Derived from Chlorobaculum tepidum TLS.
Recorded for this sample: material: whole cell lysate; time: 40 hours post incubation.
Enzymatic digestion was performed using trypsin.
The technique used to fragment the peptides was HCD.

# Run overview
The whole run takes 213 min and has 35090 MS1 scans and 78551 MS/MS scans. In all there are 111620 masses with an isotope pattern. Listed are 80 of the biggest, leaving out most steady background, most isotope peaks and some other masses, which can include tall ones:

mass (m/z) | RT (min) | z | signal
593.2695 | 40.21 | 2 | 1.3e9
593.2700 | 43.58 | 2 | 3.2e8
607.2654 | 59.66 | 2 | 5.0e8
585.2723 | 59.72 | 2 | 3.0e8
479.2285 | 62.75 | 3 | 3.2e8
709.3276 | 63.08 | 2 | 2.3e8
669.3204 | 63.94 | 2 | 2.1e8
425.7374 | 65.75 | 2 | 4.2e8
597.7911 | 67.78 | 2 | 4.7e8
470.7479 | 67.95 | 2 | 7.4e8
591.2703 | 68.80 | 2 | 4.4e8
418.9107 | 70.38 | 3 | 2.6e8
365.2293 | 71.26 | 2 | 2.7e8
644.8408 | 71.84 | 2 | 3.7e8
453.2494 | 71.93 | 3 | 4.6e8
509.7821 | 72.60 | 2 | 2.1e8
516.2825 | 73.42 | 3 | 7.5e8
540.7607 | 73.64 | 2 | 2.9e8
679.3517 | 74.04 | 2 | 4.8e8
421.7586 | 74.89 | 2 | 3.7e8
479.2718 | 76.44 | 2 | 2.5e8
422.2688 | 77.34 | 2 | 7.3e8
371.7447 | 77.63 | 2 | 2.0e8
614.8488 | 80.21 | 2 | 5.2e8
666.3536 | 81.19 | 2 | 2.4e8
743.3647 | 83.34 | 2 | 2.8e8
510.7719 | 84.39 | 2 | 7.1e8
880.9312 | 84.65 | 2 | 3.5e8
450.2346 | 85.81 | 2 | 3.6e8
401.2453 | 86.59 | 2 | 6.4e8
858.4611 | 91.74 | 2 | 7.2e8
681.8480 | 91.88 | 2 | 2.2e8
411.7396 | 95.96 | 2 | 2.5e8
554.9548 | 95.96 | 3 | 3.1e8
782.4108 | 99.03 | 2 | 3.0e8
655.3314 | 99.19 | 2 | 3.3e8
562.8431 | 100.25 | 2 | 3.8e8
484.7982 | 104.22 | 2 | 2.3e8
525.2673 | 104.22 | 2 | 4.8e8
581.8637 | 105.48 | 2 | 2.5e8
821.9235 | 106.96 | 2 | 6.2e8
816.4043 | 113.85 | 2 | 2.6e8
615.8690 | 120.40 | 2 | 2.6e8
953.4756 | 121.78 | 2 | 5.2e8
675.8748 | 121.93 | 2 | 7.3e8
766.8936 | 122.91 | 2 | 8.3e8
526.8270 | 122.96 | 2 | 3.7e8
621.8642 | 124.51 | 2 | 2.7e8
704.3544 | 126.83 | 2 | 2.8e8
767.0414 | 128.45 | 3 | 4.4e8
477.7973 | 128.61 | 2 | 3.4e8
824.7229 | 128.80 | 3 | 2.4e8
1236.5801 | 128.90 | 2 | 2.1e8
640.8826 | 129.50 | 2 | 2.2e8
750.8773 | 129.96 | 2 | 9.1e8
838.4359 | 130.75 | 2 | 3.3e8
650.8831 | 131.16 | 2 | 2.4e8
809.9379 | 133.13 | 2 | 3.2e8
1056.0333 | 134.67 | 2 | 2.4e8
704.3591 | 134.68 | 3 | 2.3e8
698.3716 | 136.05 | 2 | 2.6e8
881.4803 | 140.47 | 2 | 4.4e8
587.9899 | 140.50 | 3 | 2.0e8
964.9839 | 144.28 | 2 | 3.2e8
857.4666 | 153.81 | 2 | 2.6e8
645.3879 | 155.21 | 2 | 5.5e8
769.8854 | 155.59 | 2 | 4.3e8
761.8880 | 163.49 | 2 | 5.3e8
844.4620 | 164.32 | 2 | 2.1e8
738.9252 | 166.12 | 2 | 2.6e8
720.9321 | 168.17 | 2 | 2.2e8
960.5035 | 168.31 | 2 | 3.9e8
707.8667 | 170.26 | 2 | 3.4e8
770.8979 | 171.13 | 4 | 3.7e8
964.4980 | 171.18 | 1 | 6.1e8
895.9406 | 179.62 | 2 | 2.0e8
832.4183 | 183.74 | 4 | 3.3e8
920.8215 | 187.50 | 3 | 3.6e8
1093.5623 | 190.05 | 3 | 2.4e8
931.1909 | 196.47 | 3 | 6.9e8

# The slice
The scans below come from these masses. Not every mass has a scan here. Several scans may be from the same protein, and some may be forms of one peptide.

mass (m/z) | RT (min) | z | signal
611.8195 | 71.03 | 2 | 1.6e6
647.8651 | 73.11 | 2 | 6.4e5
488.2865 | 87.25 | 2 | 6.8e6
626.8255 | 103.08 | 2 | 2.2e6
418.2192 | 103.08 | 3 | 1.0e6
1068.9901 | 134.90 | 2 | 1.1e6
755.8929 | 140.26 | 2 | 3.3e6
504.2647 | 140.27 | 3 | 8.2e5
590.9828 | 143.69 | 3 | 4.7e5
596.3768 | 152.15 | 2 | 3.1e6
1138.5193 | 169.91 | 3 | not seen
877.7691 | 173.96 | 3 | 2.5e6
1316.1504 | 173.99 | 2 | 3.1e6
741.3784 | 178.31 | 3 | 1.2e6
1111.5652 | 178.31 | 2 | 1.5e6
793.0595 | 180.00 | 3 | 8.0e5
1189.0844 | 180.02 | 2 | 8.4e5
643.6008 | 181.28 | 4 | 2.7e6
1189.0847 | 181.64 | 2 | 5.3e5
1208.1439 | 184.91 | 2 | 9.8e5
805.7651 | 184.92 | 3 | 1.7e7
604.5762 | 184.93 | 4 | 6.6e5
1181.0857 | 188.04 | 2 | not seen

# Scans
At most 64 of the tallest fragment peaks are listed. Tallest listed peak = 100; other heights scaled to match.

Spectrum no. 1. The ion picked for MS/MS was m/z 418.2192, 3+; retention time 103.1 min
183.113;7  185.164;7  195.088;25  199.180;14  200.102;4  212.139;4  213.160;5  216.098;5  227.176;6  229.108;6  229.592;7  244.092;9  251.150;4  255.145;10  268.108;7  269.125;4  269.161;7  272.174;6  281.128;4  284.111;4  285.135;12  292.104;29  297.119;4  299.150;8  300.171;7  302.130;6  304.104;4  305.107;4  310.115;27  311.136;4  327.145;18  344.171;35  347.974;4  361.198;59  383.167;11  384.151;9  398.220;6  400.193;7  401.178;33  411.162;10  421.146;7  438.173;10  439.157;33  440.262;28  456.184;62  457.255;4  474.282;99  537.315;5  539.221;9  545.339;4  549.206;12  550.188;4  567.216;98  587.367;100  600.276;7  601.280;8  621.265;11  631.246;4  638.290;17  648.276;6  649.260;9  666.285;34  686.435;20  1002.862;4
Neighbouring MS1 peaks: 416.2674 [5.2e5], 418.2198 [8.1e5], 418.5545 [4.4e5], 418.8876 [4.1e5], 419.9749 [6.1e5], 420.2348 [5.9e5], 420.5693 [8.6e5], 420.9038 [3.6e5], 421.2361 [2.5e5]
Proposed peptides:
- HGDEQVLIWR [99%]
Fragment annotation: int. VL-CO 185.164, b2+ 195.088, int. LI-CO 199.180, int. VL 213.160, int. LI 227.176, b5++ 284.111, b3-H2O+ 292.104, int. IW 300.171, b3+ 310.115, y2-NH3+ 344.171, y2+ 361.198, a4+ 411.162, b4-H2O+ 421.146, b4+ 439.157, y3-NH3+ 457.255, y3+ 474.282, a5+ 539.221, b5-H2O+ 549.206, b5-NH3+ 550.188, b5+ 567.216, y4+ 587.367, a6+ 638.290, b6-H2O+ 648.276, b6-NH3+ 649.260, b6+ 666.285, y5+ 686.435
Likely interfering peptide: FHLSDIPPAPR, 3+, precursor 417.23. Ions: y2+ 272.174, b2+ 285.135, b3+ 398.220, y4+ 440.262, y5+ 537.315, b5+ 600.276

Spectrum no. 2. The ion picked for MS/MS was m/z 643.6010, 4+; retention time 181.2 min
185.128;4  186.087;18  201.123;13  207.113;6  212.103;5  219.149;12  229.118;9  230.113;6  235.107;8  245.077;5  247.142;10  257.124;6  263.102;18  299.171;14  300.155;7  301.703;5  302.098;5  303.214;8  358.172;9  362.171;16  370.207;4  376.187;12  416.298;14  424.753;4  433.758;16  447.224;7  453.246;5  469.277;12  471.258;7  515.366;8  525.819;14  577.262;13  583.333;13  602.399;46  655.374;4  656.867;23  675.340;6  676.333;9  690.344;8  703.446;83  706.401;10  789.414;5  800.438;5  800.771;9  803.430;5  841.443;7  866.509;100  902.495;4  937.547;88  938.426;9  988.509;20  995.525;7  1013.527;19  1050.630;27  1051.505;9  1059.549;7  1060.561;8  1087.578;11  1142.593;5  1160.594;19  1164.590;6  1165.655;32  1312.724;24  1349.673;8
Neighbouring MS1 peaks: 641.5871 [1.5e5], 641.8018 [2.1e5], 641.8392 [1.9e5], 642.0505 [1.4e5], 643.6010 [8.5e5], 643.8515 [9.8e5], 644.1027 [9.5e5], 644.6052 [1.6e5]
Proposed peptides:
- TAGQLLKDEGFVFDLAYTSVLKR [99%]
Fragment annotation: int. LA 185.128, int. GQ 186.087, int. DL-CO 201.123, int. AY-CO 207.113, b3-H2O+ 212.103, int. FV-CO 219.149, int. DL 229.118, b3+ 230.113, int. AY 235.107, int. DE 245.077, int. FV 247.142, int. AGQ 257.124, int. FD 263.102, int. GQL 299.171, int. DLA 300.155, y5++ 301.703, int. DEG 302.098, y2+ 303.214, b4+ 358.172, int. VFD 362.171, int. AGQL 370.207, int. FDL 376.187, y3+ 416.298, y7-H2O++ 424.753, y7++ 433.758, int. FDLA 447.224, b5-H2O+ 453.246, y8++ 469.277, b5+ 471.258, y4+ 515.366, y9++ 525.819, y10++ 583.333, y5+ 602.399, y11++ 656.867, y6+ 703.446, y12++ 706.401, y21+++ 800.438, y21+++ isotope 800.771, y7+ 866.509, y8+ 937.547, b10+ 1013.527, y9+ 1050.630, b11-H2O+ 1142.593, b11+ 1160.594, y10+ 1165.655, y11+ 1312.724

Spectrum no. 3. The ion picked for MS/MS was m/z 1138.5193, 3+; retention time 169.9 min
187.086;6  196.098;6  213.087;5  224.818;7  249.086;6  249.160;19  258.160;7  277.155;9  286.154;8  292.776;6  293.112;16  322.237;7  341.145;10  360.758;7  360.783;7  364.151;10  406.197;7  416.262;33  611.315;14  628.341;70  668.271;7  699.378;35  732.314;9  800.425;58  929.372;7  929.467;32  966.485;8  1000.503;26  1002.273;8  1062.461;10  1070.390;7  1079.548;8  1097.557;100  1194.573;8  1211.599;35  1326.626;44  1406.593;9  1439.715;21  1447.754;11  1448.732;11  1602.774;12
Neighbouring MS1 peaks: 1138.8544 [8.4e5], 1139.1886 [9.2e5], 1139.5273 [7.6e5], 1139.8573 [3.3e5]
Proposed peptides:
- WVDDNGFDLSGEAYEIYLDNPAETAPDQLR [90%]
Fragment annotation: int. PD 213.087, int. IY-CO 249.160, a2+ 258.160, int. IY 277.155, b2+ 286.154, int. YE 293.112, int. PDQ 341.145, int. EAY 364.151, int. YEI 406.197, y3+ 416.262, y5-NH3+ 611.315, y5+ 628.341, y6+ 699.378, y7+ 800.425, y8+ 929.467, y9+ 1000.503, b9+ 1062.461, y10-H2O+ 1079.548, y10+ 1097.557, y11-NH3+ 1194.573, y11+ 1211.599, y12+ 1326.626, b13+ 1406.593, y13+ 1439.715, y14+ 1602.774

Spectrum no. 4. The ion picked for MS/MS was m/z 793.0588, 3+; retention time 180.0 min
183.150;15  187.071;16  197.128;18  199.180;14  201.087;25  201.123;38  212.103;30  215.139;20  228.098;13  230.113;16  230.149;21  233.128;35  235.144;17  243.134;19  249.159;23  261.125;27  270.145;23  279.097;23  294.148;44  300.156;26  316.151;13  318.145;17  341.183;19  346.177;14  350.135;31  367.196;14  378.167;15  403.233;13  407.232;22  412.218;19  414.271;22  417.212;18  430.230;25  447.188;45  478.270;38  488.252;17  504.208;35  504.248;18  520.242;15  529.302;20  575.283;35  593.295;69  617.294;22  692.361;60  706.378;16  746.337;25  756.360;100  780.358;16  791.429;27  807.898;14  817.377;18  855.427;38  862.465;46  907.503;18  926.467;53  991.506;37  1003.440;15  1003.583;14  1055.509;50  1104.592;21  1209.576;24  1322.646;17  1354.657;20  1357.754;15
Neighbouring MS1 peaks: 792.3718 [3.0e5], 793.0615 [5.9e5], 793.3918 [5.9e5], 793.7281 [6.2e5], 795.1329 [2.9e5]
Proposed peptides:
- AASSLYIGPYGEIEAVYDALM(ox)K [99%]
Fragment annotation: b3-H2O+ 212.103, b3+ 230.113, y2-CH4SO+ 230.149, y2+ 294.148, int. GEI 300.156, int. GPY 318.145, int. YGE 350.135, int. VYD 378.167, y3+ 407.232, b5-H2O+ 412.218, y4-CH4SO+ 414.271, b5+ 430.230, int. PYGE 447.188, y4+ 478.270, y5-CH4SO+ 529.302, b6-H2O+ 575.283, b6+ 593.295, y6-CH4SO+ 692.361, b7+ 706.378, y6+ 756.360, y7-CH4SO+ 791.429, y14++ 807.898, y7+ 855.427, y8-CH4SO+ 862.465, y8+ 926.467, y9-CH4SO+ 991.506, y9+ 1055.509, y10-CH4SO+ 1104.592, b12+ 1209.576, y12+ 1354.657

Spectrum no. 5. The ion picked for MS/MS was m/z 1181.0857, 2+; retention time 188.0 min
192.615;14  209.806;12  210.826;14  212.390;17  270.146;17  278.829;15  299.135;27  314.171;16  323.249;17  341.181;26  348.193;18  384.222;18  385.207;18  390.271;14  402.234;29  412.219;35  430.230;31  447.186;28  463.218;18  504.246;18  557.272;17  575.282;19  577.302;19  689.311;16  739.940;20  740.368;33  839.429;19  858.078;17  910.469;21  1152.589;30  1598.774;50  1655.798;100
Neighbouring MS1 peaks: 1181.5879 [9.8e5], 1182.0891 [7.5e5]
Against scan 4, this peptide measures about 16.00 Da lighter. Shared peaks include scan 4's b5+. Shifted by that mass: scan 4's y6+ to 740.368, y7+ to 839.429, y8+ to 910.469.
Proposed peptides:
- AASSLYIGPYGEIEAVYDALMK [90%]
Fragment annotation: b4-H2O+ 299.135, int. IEA 314.171, a5+ 402.234, b5-H2O+ 412.219, b5+ 430.230, int. PYGE 447.186, int. YGEI 463.218, b6-H2O+ 575.282, y5+ 577.302, int. PYGEIE 689.311, y6+ 740.368, y7+ 839.429, y8+ 910.469, y10+ 1152.589, y14+ 1598.774, y15+ 1655.798

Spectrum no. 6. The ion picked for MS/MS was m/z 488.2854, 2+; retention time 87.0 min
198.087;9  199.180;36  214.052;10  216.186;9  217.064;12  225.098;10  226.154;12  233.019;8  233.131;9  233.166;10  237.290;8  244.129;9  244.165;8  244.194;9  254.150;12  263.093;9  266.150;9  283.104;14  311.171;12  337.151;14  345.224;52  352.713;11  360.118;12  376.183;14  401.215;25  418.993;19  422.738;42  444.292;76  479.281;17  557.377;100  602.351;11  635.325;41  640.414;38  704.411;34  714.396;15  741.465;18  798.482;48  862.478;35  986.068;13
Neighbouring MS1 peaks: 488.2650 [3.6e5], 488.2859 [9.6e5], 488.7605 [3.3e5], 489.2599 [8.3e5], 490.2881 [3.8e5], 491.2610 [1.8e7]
Proposed peptides:
- LGTM(ox)LVAVR [99%]
Fragment annotation: a3+ 244.165, b3-H2O+ 254.150, y3+ 345.224, y6++ 352.713, y8-H2O++ 422.738, y4+ 444.292, parent-H2O++ 479.281, y5+ 557.377, y6-CH4SO+ 640.414, y6+ 704.411, y7-CH4SO+ 741.465, y8-CH4SO+ 798.482, y8+ 862.478

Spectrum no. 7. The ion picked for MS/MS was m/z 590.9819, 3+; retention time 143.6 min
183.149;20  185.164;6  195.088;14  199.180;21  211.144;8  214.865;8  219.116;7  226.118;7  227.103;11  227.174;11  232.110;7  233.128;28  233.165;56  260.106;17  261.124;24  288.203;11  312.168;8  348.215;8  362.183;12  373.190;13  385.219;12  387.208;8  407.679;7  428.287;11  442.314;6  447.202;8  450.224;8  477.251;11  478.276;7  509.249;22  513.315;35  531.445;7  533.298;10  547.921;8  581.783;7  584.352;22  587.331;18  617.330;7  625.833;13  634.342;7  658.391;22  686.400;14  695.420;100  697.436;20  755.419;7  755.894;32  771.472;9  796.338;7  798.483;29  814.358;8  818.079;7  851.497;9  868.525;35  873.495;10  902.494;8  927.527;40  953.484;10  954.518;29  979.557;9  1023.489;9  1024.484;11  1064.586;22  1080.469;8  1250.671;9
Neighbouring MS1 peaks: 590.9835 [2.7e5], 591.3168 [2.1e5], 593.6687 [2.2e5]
Proposed peptides:
- FLPYWHETIAPQIR [99%]
Fragment annotation: a2+ 233.165, y2+ 288.203, int. PYW 447.202, y4+ 513.315, y5+ 584.352, y10++ 625.833, y6+ 697.436, y12++ 755.894, y7+ 798.483, int. PYWHET 814.358, y8+ 927.527, y9+ 1064.586, y10+ 1250.671
Likely interfering peptide: IRGPYVSQPIEQLLR, 3+, precursor 590.34. Ions: b5+ 587.331, y5+ 658.391, b6+ 686.400, y6+ 771.472, y7+ 868.525

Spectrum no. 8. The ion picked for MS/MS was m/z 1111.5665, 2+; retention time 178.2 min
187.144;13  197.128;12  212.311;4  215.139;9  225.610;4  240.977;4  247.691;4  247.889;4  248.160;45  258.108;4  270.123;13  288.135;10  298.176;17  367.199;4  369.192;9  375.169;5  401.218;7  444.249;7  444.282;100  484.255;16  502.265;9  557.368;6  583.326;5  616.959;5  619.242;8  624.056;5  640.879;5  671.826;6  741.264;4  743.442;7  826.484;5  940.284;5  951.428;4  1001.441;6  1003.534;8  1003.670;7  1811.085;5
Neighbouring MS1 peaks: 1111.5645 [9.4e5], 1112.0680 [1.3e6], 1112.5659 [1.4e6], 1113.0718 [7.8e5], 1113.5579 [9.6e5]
Proposed peptides:
- TLWTVLDEM(ox)NLM(ox)WIPVTK [90%]
Fragment annotation: a2+ 187.144, b2-H2O+ 197.128, b2+ 215.139, y2+ 248.160, int. WT-H2O 270.123, int. WT 288.135, int. PVT 298.176, int. M(ox)NL 375.169, b3+ 401.218, y4+ 444.282, b4-H2O+ 484.255, b4+ 502.265, y5+ 557.368, b5-H2O+ 583.326, y6+ 743.442, y7-CH4SO+ 826.484

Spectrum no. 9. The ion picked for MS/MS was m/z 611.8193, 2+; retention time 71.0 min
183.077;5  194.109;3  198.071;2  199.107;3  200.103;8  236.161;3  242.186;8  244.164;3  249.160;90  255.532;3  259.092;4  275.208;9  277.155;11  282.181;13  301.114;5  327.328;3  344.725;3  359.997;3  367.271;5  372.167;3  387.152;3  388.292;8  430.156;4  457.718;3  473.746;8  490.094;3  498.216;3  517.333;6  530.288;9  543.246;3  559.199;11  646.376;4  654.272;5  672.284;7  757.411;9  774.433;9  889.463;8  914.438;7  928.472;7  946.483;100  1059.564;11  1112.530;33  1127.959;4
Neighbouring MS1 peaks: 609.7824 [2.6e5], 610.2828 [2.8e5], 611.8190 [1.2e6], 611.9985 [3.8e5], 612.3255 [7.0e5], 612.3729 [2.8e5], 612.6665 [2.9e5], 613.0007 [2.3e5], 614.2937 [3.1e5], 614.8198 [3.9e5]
Proposed peptides:
- YLGDQEELKK [99%]
Fragment annotation: int. LK 242.186, a2+ 249.160, int. EE 259.092, y2+ 275.208, b2+ 277.155, int. GDQ 301.114, int. QEE 387.152, y3+ 388.292, int. GDQE 430.156, y8++ 473.746, y4+ 517.333, y9++ 530.288, y5+ 646.376, y6-NH3+ 757.411, y6+ 774.433, y7+ 889.463, y8-H2O+ 928.472, y8+ 946.483, y9+ 1059.564

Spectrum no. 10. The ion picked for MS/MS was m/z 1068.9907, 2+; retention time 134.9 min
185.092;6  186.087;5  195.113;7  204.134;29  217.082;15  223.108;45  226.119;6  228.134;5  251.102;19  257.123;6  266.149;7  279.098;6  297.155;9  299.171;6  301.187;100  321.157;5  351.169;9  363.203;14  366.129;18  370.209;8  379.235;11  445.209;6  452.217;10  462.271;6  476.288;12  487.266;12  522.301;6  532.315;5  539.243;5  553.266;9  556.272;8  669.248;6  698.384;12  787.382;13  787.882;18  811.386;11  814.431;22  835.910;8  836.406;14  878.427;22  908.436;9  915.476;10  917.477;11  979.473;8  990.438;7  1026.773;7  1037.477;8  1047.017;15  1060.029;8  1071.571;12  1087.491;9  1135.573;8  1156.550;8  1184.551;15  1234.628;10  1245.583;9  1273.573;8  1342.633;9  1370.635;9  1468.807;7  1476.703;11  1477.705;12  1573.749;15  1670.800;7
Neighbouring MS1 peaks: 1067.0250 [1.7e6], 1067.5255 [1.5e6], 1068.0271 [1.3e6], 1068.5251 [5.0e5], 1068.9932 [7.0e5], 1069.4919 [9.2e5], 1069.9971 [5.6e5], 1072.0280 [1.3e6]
Proposed peptides:
- SYDTPPPALTESDEFWPGK [90%]
Fragment annotation: y2+ 204.134, a2+ 223.108, b2+ 251.102, int. PPA 266.149, y3+ 301.187, int. PPPA 363.203, b3+ 366.129, int. PPAL 379.235, int. PPPAL 476.288, y4+ 487.266, y14++ 787.382, y14++ isotope 787.882, y15++ 835.910, y15++ isotope 836.406, y13+ 1476.703, y13+ isotope 1477.705, y14+ 1573.749, y15+ 1670.800
Likely interfering peptide: VALGGAQELYGVTPDLTTM(ox)GK, 2+, precursor 1069.04. Ions: y3+ 351.169, y4+ 452.217, y5+ 553.266, y8+ 878.427, y9+ 979.473, y11+ 1135.573

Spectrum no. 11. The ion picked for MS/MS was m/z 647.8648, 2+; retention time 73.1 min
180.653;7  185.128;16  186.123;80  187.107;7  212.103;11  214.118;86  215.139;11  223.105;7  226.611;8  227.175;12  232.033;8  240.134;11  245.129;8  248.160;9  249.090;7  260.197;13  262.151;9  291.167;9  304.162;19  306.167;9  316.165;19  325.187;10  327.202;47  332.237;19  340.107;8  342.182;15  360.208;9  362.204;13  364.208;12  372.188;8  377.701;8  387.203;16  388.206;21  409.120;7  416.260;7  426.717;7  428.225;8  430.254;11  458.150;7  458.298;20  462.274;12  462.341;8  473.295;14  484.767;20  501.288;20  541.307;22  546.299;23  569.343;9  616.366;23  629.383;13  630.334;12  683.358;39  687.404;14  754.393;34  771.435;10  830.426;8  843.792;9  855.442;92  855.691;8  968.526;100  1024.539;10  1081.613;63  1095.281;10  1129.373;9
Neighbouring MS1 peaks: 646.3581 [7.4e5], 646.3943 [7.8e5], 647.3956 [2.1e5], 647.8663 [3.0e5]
Proposed peptides:
- NVIITAHGNSLR [99%]
Fragment annotation: a2+ 186.123, b2+ 214.118, int. IT 215.139, int. II 227.175, b3+ 327.202, y6++ 342.182, int. GNSL 372.188, y7++ 377.701, y8++ 428.225, y9++ 484.767, y10++ 541.307, y5+ 546.299, y6+ 683.358, y7+ 754.393, y8+ 855.442, y9+ 968.526, y10+ 1081.613

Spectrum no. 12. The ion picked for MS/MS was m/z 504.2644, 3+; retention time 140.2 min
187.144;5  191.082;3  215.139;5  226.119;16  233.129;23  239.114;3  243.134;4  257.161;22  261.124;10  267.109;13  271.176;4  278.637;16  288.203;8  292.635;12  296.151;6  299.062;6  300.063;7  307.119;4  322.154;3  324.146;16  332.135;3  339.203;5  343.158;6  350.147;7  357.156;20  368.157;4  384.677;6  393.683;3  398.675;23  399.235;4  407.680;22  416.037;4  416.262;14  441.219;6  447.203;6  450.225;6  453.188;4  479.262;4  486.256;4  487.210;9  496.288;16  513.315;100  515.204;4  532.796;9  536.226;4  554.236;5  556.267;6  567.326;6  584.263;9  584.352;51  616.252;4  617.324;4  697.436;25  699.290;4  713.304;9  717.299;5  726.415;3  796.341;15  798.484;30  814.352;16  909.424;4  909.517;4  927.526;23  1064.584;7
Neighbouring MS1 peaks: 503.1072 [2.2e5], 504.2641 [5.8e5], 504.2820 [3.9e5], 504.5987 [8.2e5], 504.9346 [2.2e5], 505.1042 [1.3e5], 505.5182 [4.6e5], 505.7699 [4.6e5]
Against scan 7, the neutral mass is about 260.15 Da lighter. The peaks in common include that scan's y2+, y4+, y5+, y6+, y7+, y8+ and y9+.
Proposed peptides:
- PYWHETIAPQIR [99%]
Fragment annotation: int. TI-CO 187.144, int. TI 215.139, int. PQ 226.119, a2+ 233.129, int. HE-CO 239.114, y4++ 257.161, b2+ 261.124, int. HE 267.109, y2-NH3+ 271.176, y2+ 288.203, b4++ 292.635, int. WH-CO 296.151, int. WH 324.146, int. PQI 339.203, int. HET-H2O 350.147, b5++ 357.156, int. HET 368.157, b6-H2O++ 398.675, y3-NH3+ 399.235, b6++ 407.680, y3+ 416.262, b3+ 447.203, int. WHE 453.188, int. YWH 487.210, y4-NH3+ 496.288, y4+ 513.315, y9++ 532.796, int. WHET 554.236, a4+ 556.267, y5-NH3+ 567.326, b4+ 584.263, y5+ 584.352, int. YWHE 616.252, y10-NH3++ 617.324, y6+ 697.436, b5+ 713.304, b6-H2O+ 796.341, y7+ 798.484, b6+ 814.352, b7-H2O+ 909.424, y8-H2O+ 909.517, y8+ 927.526, y9+ 1064.584

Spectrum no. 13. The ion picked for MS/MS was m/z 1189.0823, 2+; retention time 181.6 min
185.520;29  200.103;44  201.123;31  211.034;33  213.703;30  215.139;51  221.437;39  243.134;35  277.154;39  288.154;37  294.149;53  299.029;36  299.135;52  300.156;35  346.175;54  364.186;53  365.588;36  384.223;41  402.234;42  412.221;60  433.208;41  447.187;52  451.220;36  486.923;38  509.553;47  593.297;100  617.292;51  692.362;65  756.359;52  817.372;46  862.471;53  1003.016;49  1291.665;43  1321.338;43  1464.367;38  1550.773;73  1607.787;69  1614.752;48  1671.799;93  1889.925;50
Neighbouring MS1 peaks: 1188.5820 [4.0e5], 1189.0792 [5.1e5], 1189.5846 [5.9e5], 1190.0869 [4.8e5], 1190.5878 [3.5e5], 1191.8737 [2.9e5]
Same neutral mass as scan 4, at another charge, but 2 min later. The peaks in common include scan 4's b6+, y2+ and y6+.
Proposed peptides:
- AASSLYIGPYGEIEAVYDALM(ox)K [60%]
Fragment annotation: int. SSL 288.154, y2+ 294.149, b4-H2O+ 299.135, int. GEI 300.156, int. SLY-H2O 346.175, int. SLY 364.186, b5-H2O+ 412.221, int. PYGE 447.187, int. SSLY 451.220, b6+ 593.297, y6-CH4SO+ 692.362, y6+ 756.359, y8-CH4SO+ 862.471, y14-CH4SO+ 1550.773, y14+ 1614.752, y15+ 1671.799

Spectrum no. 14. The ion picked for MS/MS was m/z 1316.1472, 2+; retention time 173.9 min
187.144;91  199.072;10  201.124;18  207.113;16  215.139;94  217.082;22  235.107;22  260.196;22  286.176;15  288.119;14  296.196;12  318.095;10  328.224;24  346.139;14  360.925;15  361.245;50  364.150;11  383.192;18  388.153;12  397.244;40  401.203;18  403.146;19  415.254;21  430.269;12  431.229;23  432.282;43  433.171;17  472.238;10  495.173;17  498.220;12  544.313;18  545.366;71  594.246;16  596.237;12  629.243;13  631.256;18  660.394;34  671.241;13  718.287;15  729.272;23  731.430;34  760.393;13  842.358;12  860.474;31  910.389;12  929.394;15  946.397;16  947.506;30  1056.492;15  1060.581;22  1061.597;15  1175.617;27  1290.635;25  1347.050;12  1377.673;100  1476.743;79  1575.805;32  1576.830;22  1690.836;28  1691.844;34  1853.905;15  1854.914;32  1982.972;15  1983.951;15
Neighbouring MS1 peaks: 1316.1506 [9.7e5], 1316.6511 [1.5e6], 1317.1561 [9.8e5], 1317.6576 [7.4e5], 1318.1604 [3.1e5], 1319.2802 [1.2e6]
Proposed peptides:
- TLLSFSEYDVVSDDLSEADLATIK [99%]
Fragment annotation: a2+ 187.144, int. SE-H2O 199.072, int. LS 201.124, int. SF-CO 207.113, b2+ 215.139, int. SE 217.082, int. SF 235.107, y2+ 260.196, int. VVS 286.176, int. SEA 288.119, int. SDD 318.095, b3+ 328.224, int. FSE-H2O 346.139, y3+ 361.245, int. FSE 364.150, b4-H2O+ 397.244, int. DVVS 401.203, int. SEAD 403.146, b4+ 415.254, y4+ 432.282, int. SEYD 495.173, b5-H2O+ 544.313, y5+ 545.366, y6+ 660.394, y7+ 731.430, b7-H2O+ 760.393, y8+ 860.474, y9+ 947.506, b9+ 1056.492, y10+ 1060.581, y11+ 1175.617, y12+ 1290.635, y13+ 1377.673, y14+ 1476.743, y15+ 1575.805, y16+ 1690.836, y16+ isotope 1691.844, y17+ 1853.905, y17+ isotope 1854.914

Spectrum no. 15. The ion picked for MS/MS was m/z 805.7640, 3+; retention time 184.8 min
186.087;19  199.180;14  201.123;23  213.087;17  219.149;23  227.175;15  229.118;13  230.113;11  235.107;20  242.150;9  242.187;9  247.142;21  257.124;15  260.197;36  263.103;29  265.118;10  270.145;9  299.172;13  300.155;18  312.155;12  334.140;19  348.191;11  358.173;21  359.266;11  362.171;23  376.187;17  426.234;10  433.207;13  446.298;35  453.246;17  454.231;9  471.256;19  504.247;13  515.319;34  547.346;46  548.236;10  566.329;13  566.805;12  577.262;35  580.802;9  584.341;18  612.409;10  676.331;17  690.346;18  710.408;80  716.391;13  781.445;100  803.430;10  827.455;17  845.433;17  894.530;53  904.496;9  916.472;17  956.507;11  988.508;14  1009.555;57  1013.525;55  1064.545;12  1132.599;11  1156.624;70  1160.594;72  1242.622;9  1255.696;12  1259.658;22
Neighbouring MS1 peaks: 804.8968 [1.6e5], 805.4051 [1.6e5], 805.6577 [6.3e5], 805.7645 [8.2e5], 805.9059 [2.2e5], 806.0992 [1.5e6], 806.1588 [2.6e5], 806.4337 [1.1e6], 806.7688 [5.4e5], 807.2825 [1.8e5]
Against scan 2, the neutral mass is about 156.10 Da lighter. Recurring here: that scan's b3+, b4+, b5+, b10+ and b11+. Moved by the same mass: that scan's y3+ to 260.197 (y2+ here), y4+ to 359.266 (y3+ here), y5+ to 446.298 (y4+ here), y6+ to 547.346 (y5+ here), y7+ to 710.408 (y6+ here).
Proposed peptides:
- TAGQLLKDEGFVFDLAYTSVLK [99%]
Fragment annotation: int. GQ 186.087, int. LL-CO 199.180, int. DL-CO 201.123, int. FV-CO 219.149, int. LL 227.175, int. DL 229.118, b3+ 230.113, int. AY 235.107, int. QL 242.150, y2-H2O+ 242.187, int. FV 247.142, int. AGQ 257.124, y2+ 260.197, int. FD 263.103, int. YT 265.118, int. GQL 299.172, int. DLA 300.155, int. EGF 334.140, int. LAY 348.191, b4+ 358.173, y3+ 359.266, int. VFD 362.171, int. FDL 376.187, int. EGFV 433.207, y4+ 446.298, b5-H2O+ 453.246, b5-NH3+ 454.231, b5+ 471.256, y5+ 547.346, b6-H2O+ 566.329, b11++ 580.802, b6+ 584.341, y6+ 710.408, y7+ 781.445, b8+ 827.455, y8+ 894.530, y16++ 916.472, b9+ 956.507, y9+ 1009.555, b10+ 1013.525, a11+ 1132.599, y10+ 1156.624, b11+ 1160.594, y11+ 1255.696, b12+ 1259.658

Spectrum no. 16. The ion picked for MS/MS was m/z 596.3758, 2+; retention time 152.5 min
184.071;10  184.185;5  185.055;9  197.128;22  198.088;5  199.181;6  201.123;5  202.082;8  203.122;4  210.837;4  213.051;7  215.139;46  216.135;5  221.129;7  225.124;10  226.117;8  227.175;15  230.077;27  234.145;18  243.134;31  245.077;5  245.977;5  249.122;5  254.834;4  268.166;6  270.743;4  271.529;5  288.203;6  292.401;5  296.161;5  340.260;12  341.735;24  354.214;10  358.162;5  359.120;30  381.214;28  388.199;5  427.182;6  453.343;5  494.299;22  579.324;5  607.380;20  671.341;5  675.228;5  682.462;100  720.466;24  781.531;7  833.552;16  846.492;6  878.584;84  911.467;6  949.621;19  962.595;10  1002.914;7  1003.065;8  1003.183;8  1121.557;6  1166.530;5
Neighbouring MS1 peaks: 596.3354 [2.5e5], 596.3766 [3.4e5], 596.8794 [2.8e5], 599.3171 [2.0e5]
Proposed peptides:
- ELAPVPALLIR [99%]
Fragment annotation: int. PV 197.128, int. LL-CO 199.181, a2+ 215.139, b2-H2O+ 225.124, int. LL 227.175, b2+ 243.134, int. APV 268.166, y2+ 288.203, b3-H2O+ 296.161, int. LLI 340.260, y6++ 341.735, y6+ 682.462, y7+ 781.531, y8+ 878.584, y9+ 949.621
Likely interfering peptide: NDELLIIFSK, 2+, precursor 596.33. Ions: b2+ 230.077, y2+ 234.145, b3+ 359.120, y3+ 381.214, y4+ 494.299, y5+ 607.380, y6+ 720.466, y7+ 833.552, y8+ 962.595

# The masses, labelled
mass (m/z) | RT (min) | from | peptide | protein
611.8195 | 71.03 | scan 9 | YLGDQEELKK | gpmA
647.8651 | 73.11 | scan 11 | NVIITAHGNSLR | gpmA
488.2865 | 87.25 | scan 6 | LGTM(ox)LVAVR | Uncharacterized protein (Q8KGE1)
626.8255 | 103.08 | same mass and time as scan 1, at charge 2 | HGDEQVLIWR | gpmA
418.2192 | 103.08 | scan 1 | HGDEQVLIWR | gpmA
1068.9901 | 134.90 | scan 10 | SYDTPPPALTESDEFWPGK | gpmA
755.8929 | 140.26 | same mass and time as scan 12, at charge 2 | PYWHETIAPQIR | gpmA
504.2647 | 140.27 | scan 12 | PYWHETIAPQIR | gpmA
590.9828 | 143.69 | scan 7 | FLPYWHETIAPQIR | gpmA
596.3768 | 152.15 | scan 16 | ELAPVPALLIR | AraC effector-binding domain-containing protein (Q8KFZ1)
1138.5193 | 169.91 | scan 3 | WVDDNGFDLSGEAYEIYLDNPAETAPDQLR | AraC effector-binding domain-containing protein (Q8KFZ1)
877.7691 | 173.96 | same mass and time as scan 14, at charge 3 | TLLSFSEYDVVSDDLSEADLATIK | Uncharacterized protein (Q8KGE1)
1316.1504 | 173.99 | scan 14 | TLLSFSEYDVVSDDLSEADLATIK | Uncharacterized protein (Q8KGE1)
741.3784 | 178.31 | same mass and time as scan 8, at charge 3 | TLWTVLDEM(ox)NLM(ox)WIPVTK | gpmA
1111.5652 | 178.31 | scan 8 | TLWTVLDEM(ox)NLM(ox)WIPVTK | gpmA
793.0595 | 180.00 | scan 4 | AASSLYIGPYGEIEAVYDALM(ox)K | AraC effector-binding domain-containing protein (Q8KFZ1)
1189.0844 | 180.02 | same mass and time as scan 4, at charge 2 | AASSLYIGPYGEIEAVYDALM(ox)K | AraC effector-binding domain-containing protein (Q8KFZ1)
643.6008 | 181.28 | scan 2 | TAGQLLKDEGFVFDLAYTSVLKR | gpmA
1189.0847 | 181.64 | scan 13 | AASSLYIGPYGEIEAVYDALM(ox)K (uncertain) | AraC effector-binding domain-containing protein (Q8KFZ1), if the peptide is right
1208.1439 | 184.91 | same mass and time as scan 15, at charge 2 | TAGQLLKDEGFVFDLAYTSVLK | gpmA
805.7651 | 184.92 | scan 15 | TAGQLLKDEGFVFDLAYTSVLK | gpmA
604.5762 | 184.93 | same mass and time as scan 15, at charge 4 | TAGQLLKDEGFVFDLAYTSVLK | gpmA
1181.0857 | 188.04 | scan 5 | AASSLYIGPYGEIEAVYDALMK | AraC effector-binding domain-containing protein (Q8KFZ1)

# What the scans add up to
- Scans 1, 2, 7, 8, 9, 10, 11, 12 and 15: 9 peptides of 2,3-bisphosphoglycerate-dependent phosphoglycerate mutase (gpmA, Q8KFC8). These scans cover residues 38-60, 64-81, 105-114, 116-134, 159-172, 176-187 and 227-236 of its 247 residues.
- Scans 3, 4, 5 and 16: 3 peptides of AraC effector-binding domain-containing protein (CT0179, Q8KFZ1). These scans cover residues 13-23 and 97-148 of its 158 residues. Scan 13 may belong here too.
- Scans 6 and 14: 2 peptides of Uncharacterized protein (CT0027, Q8KGE1). These scans cover residues 26-49 and 55-63 of its 69 residues.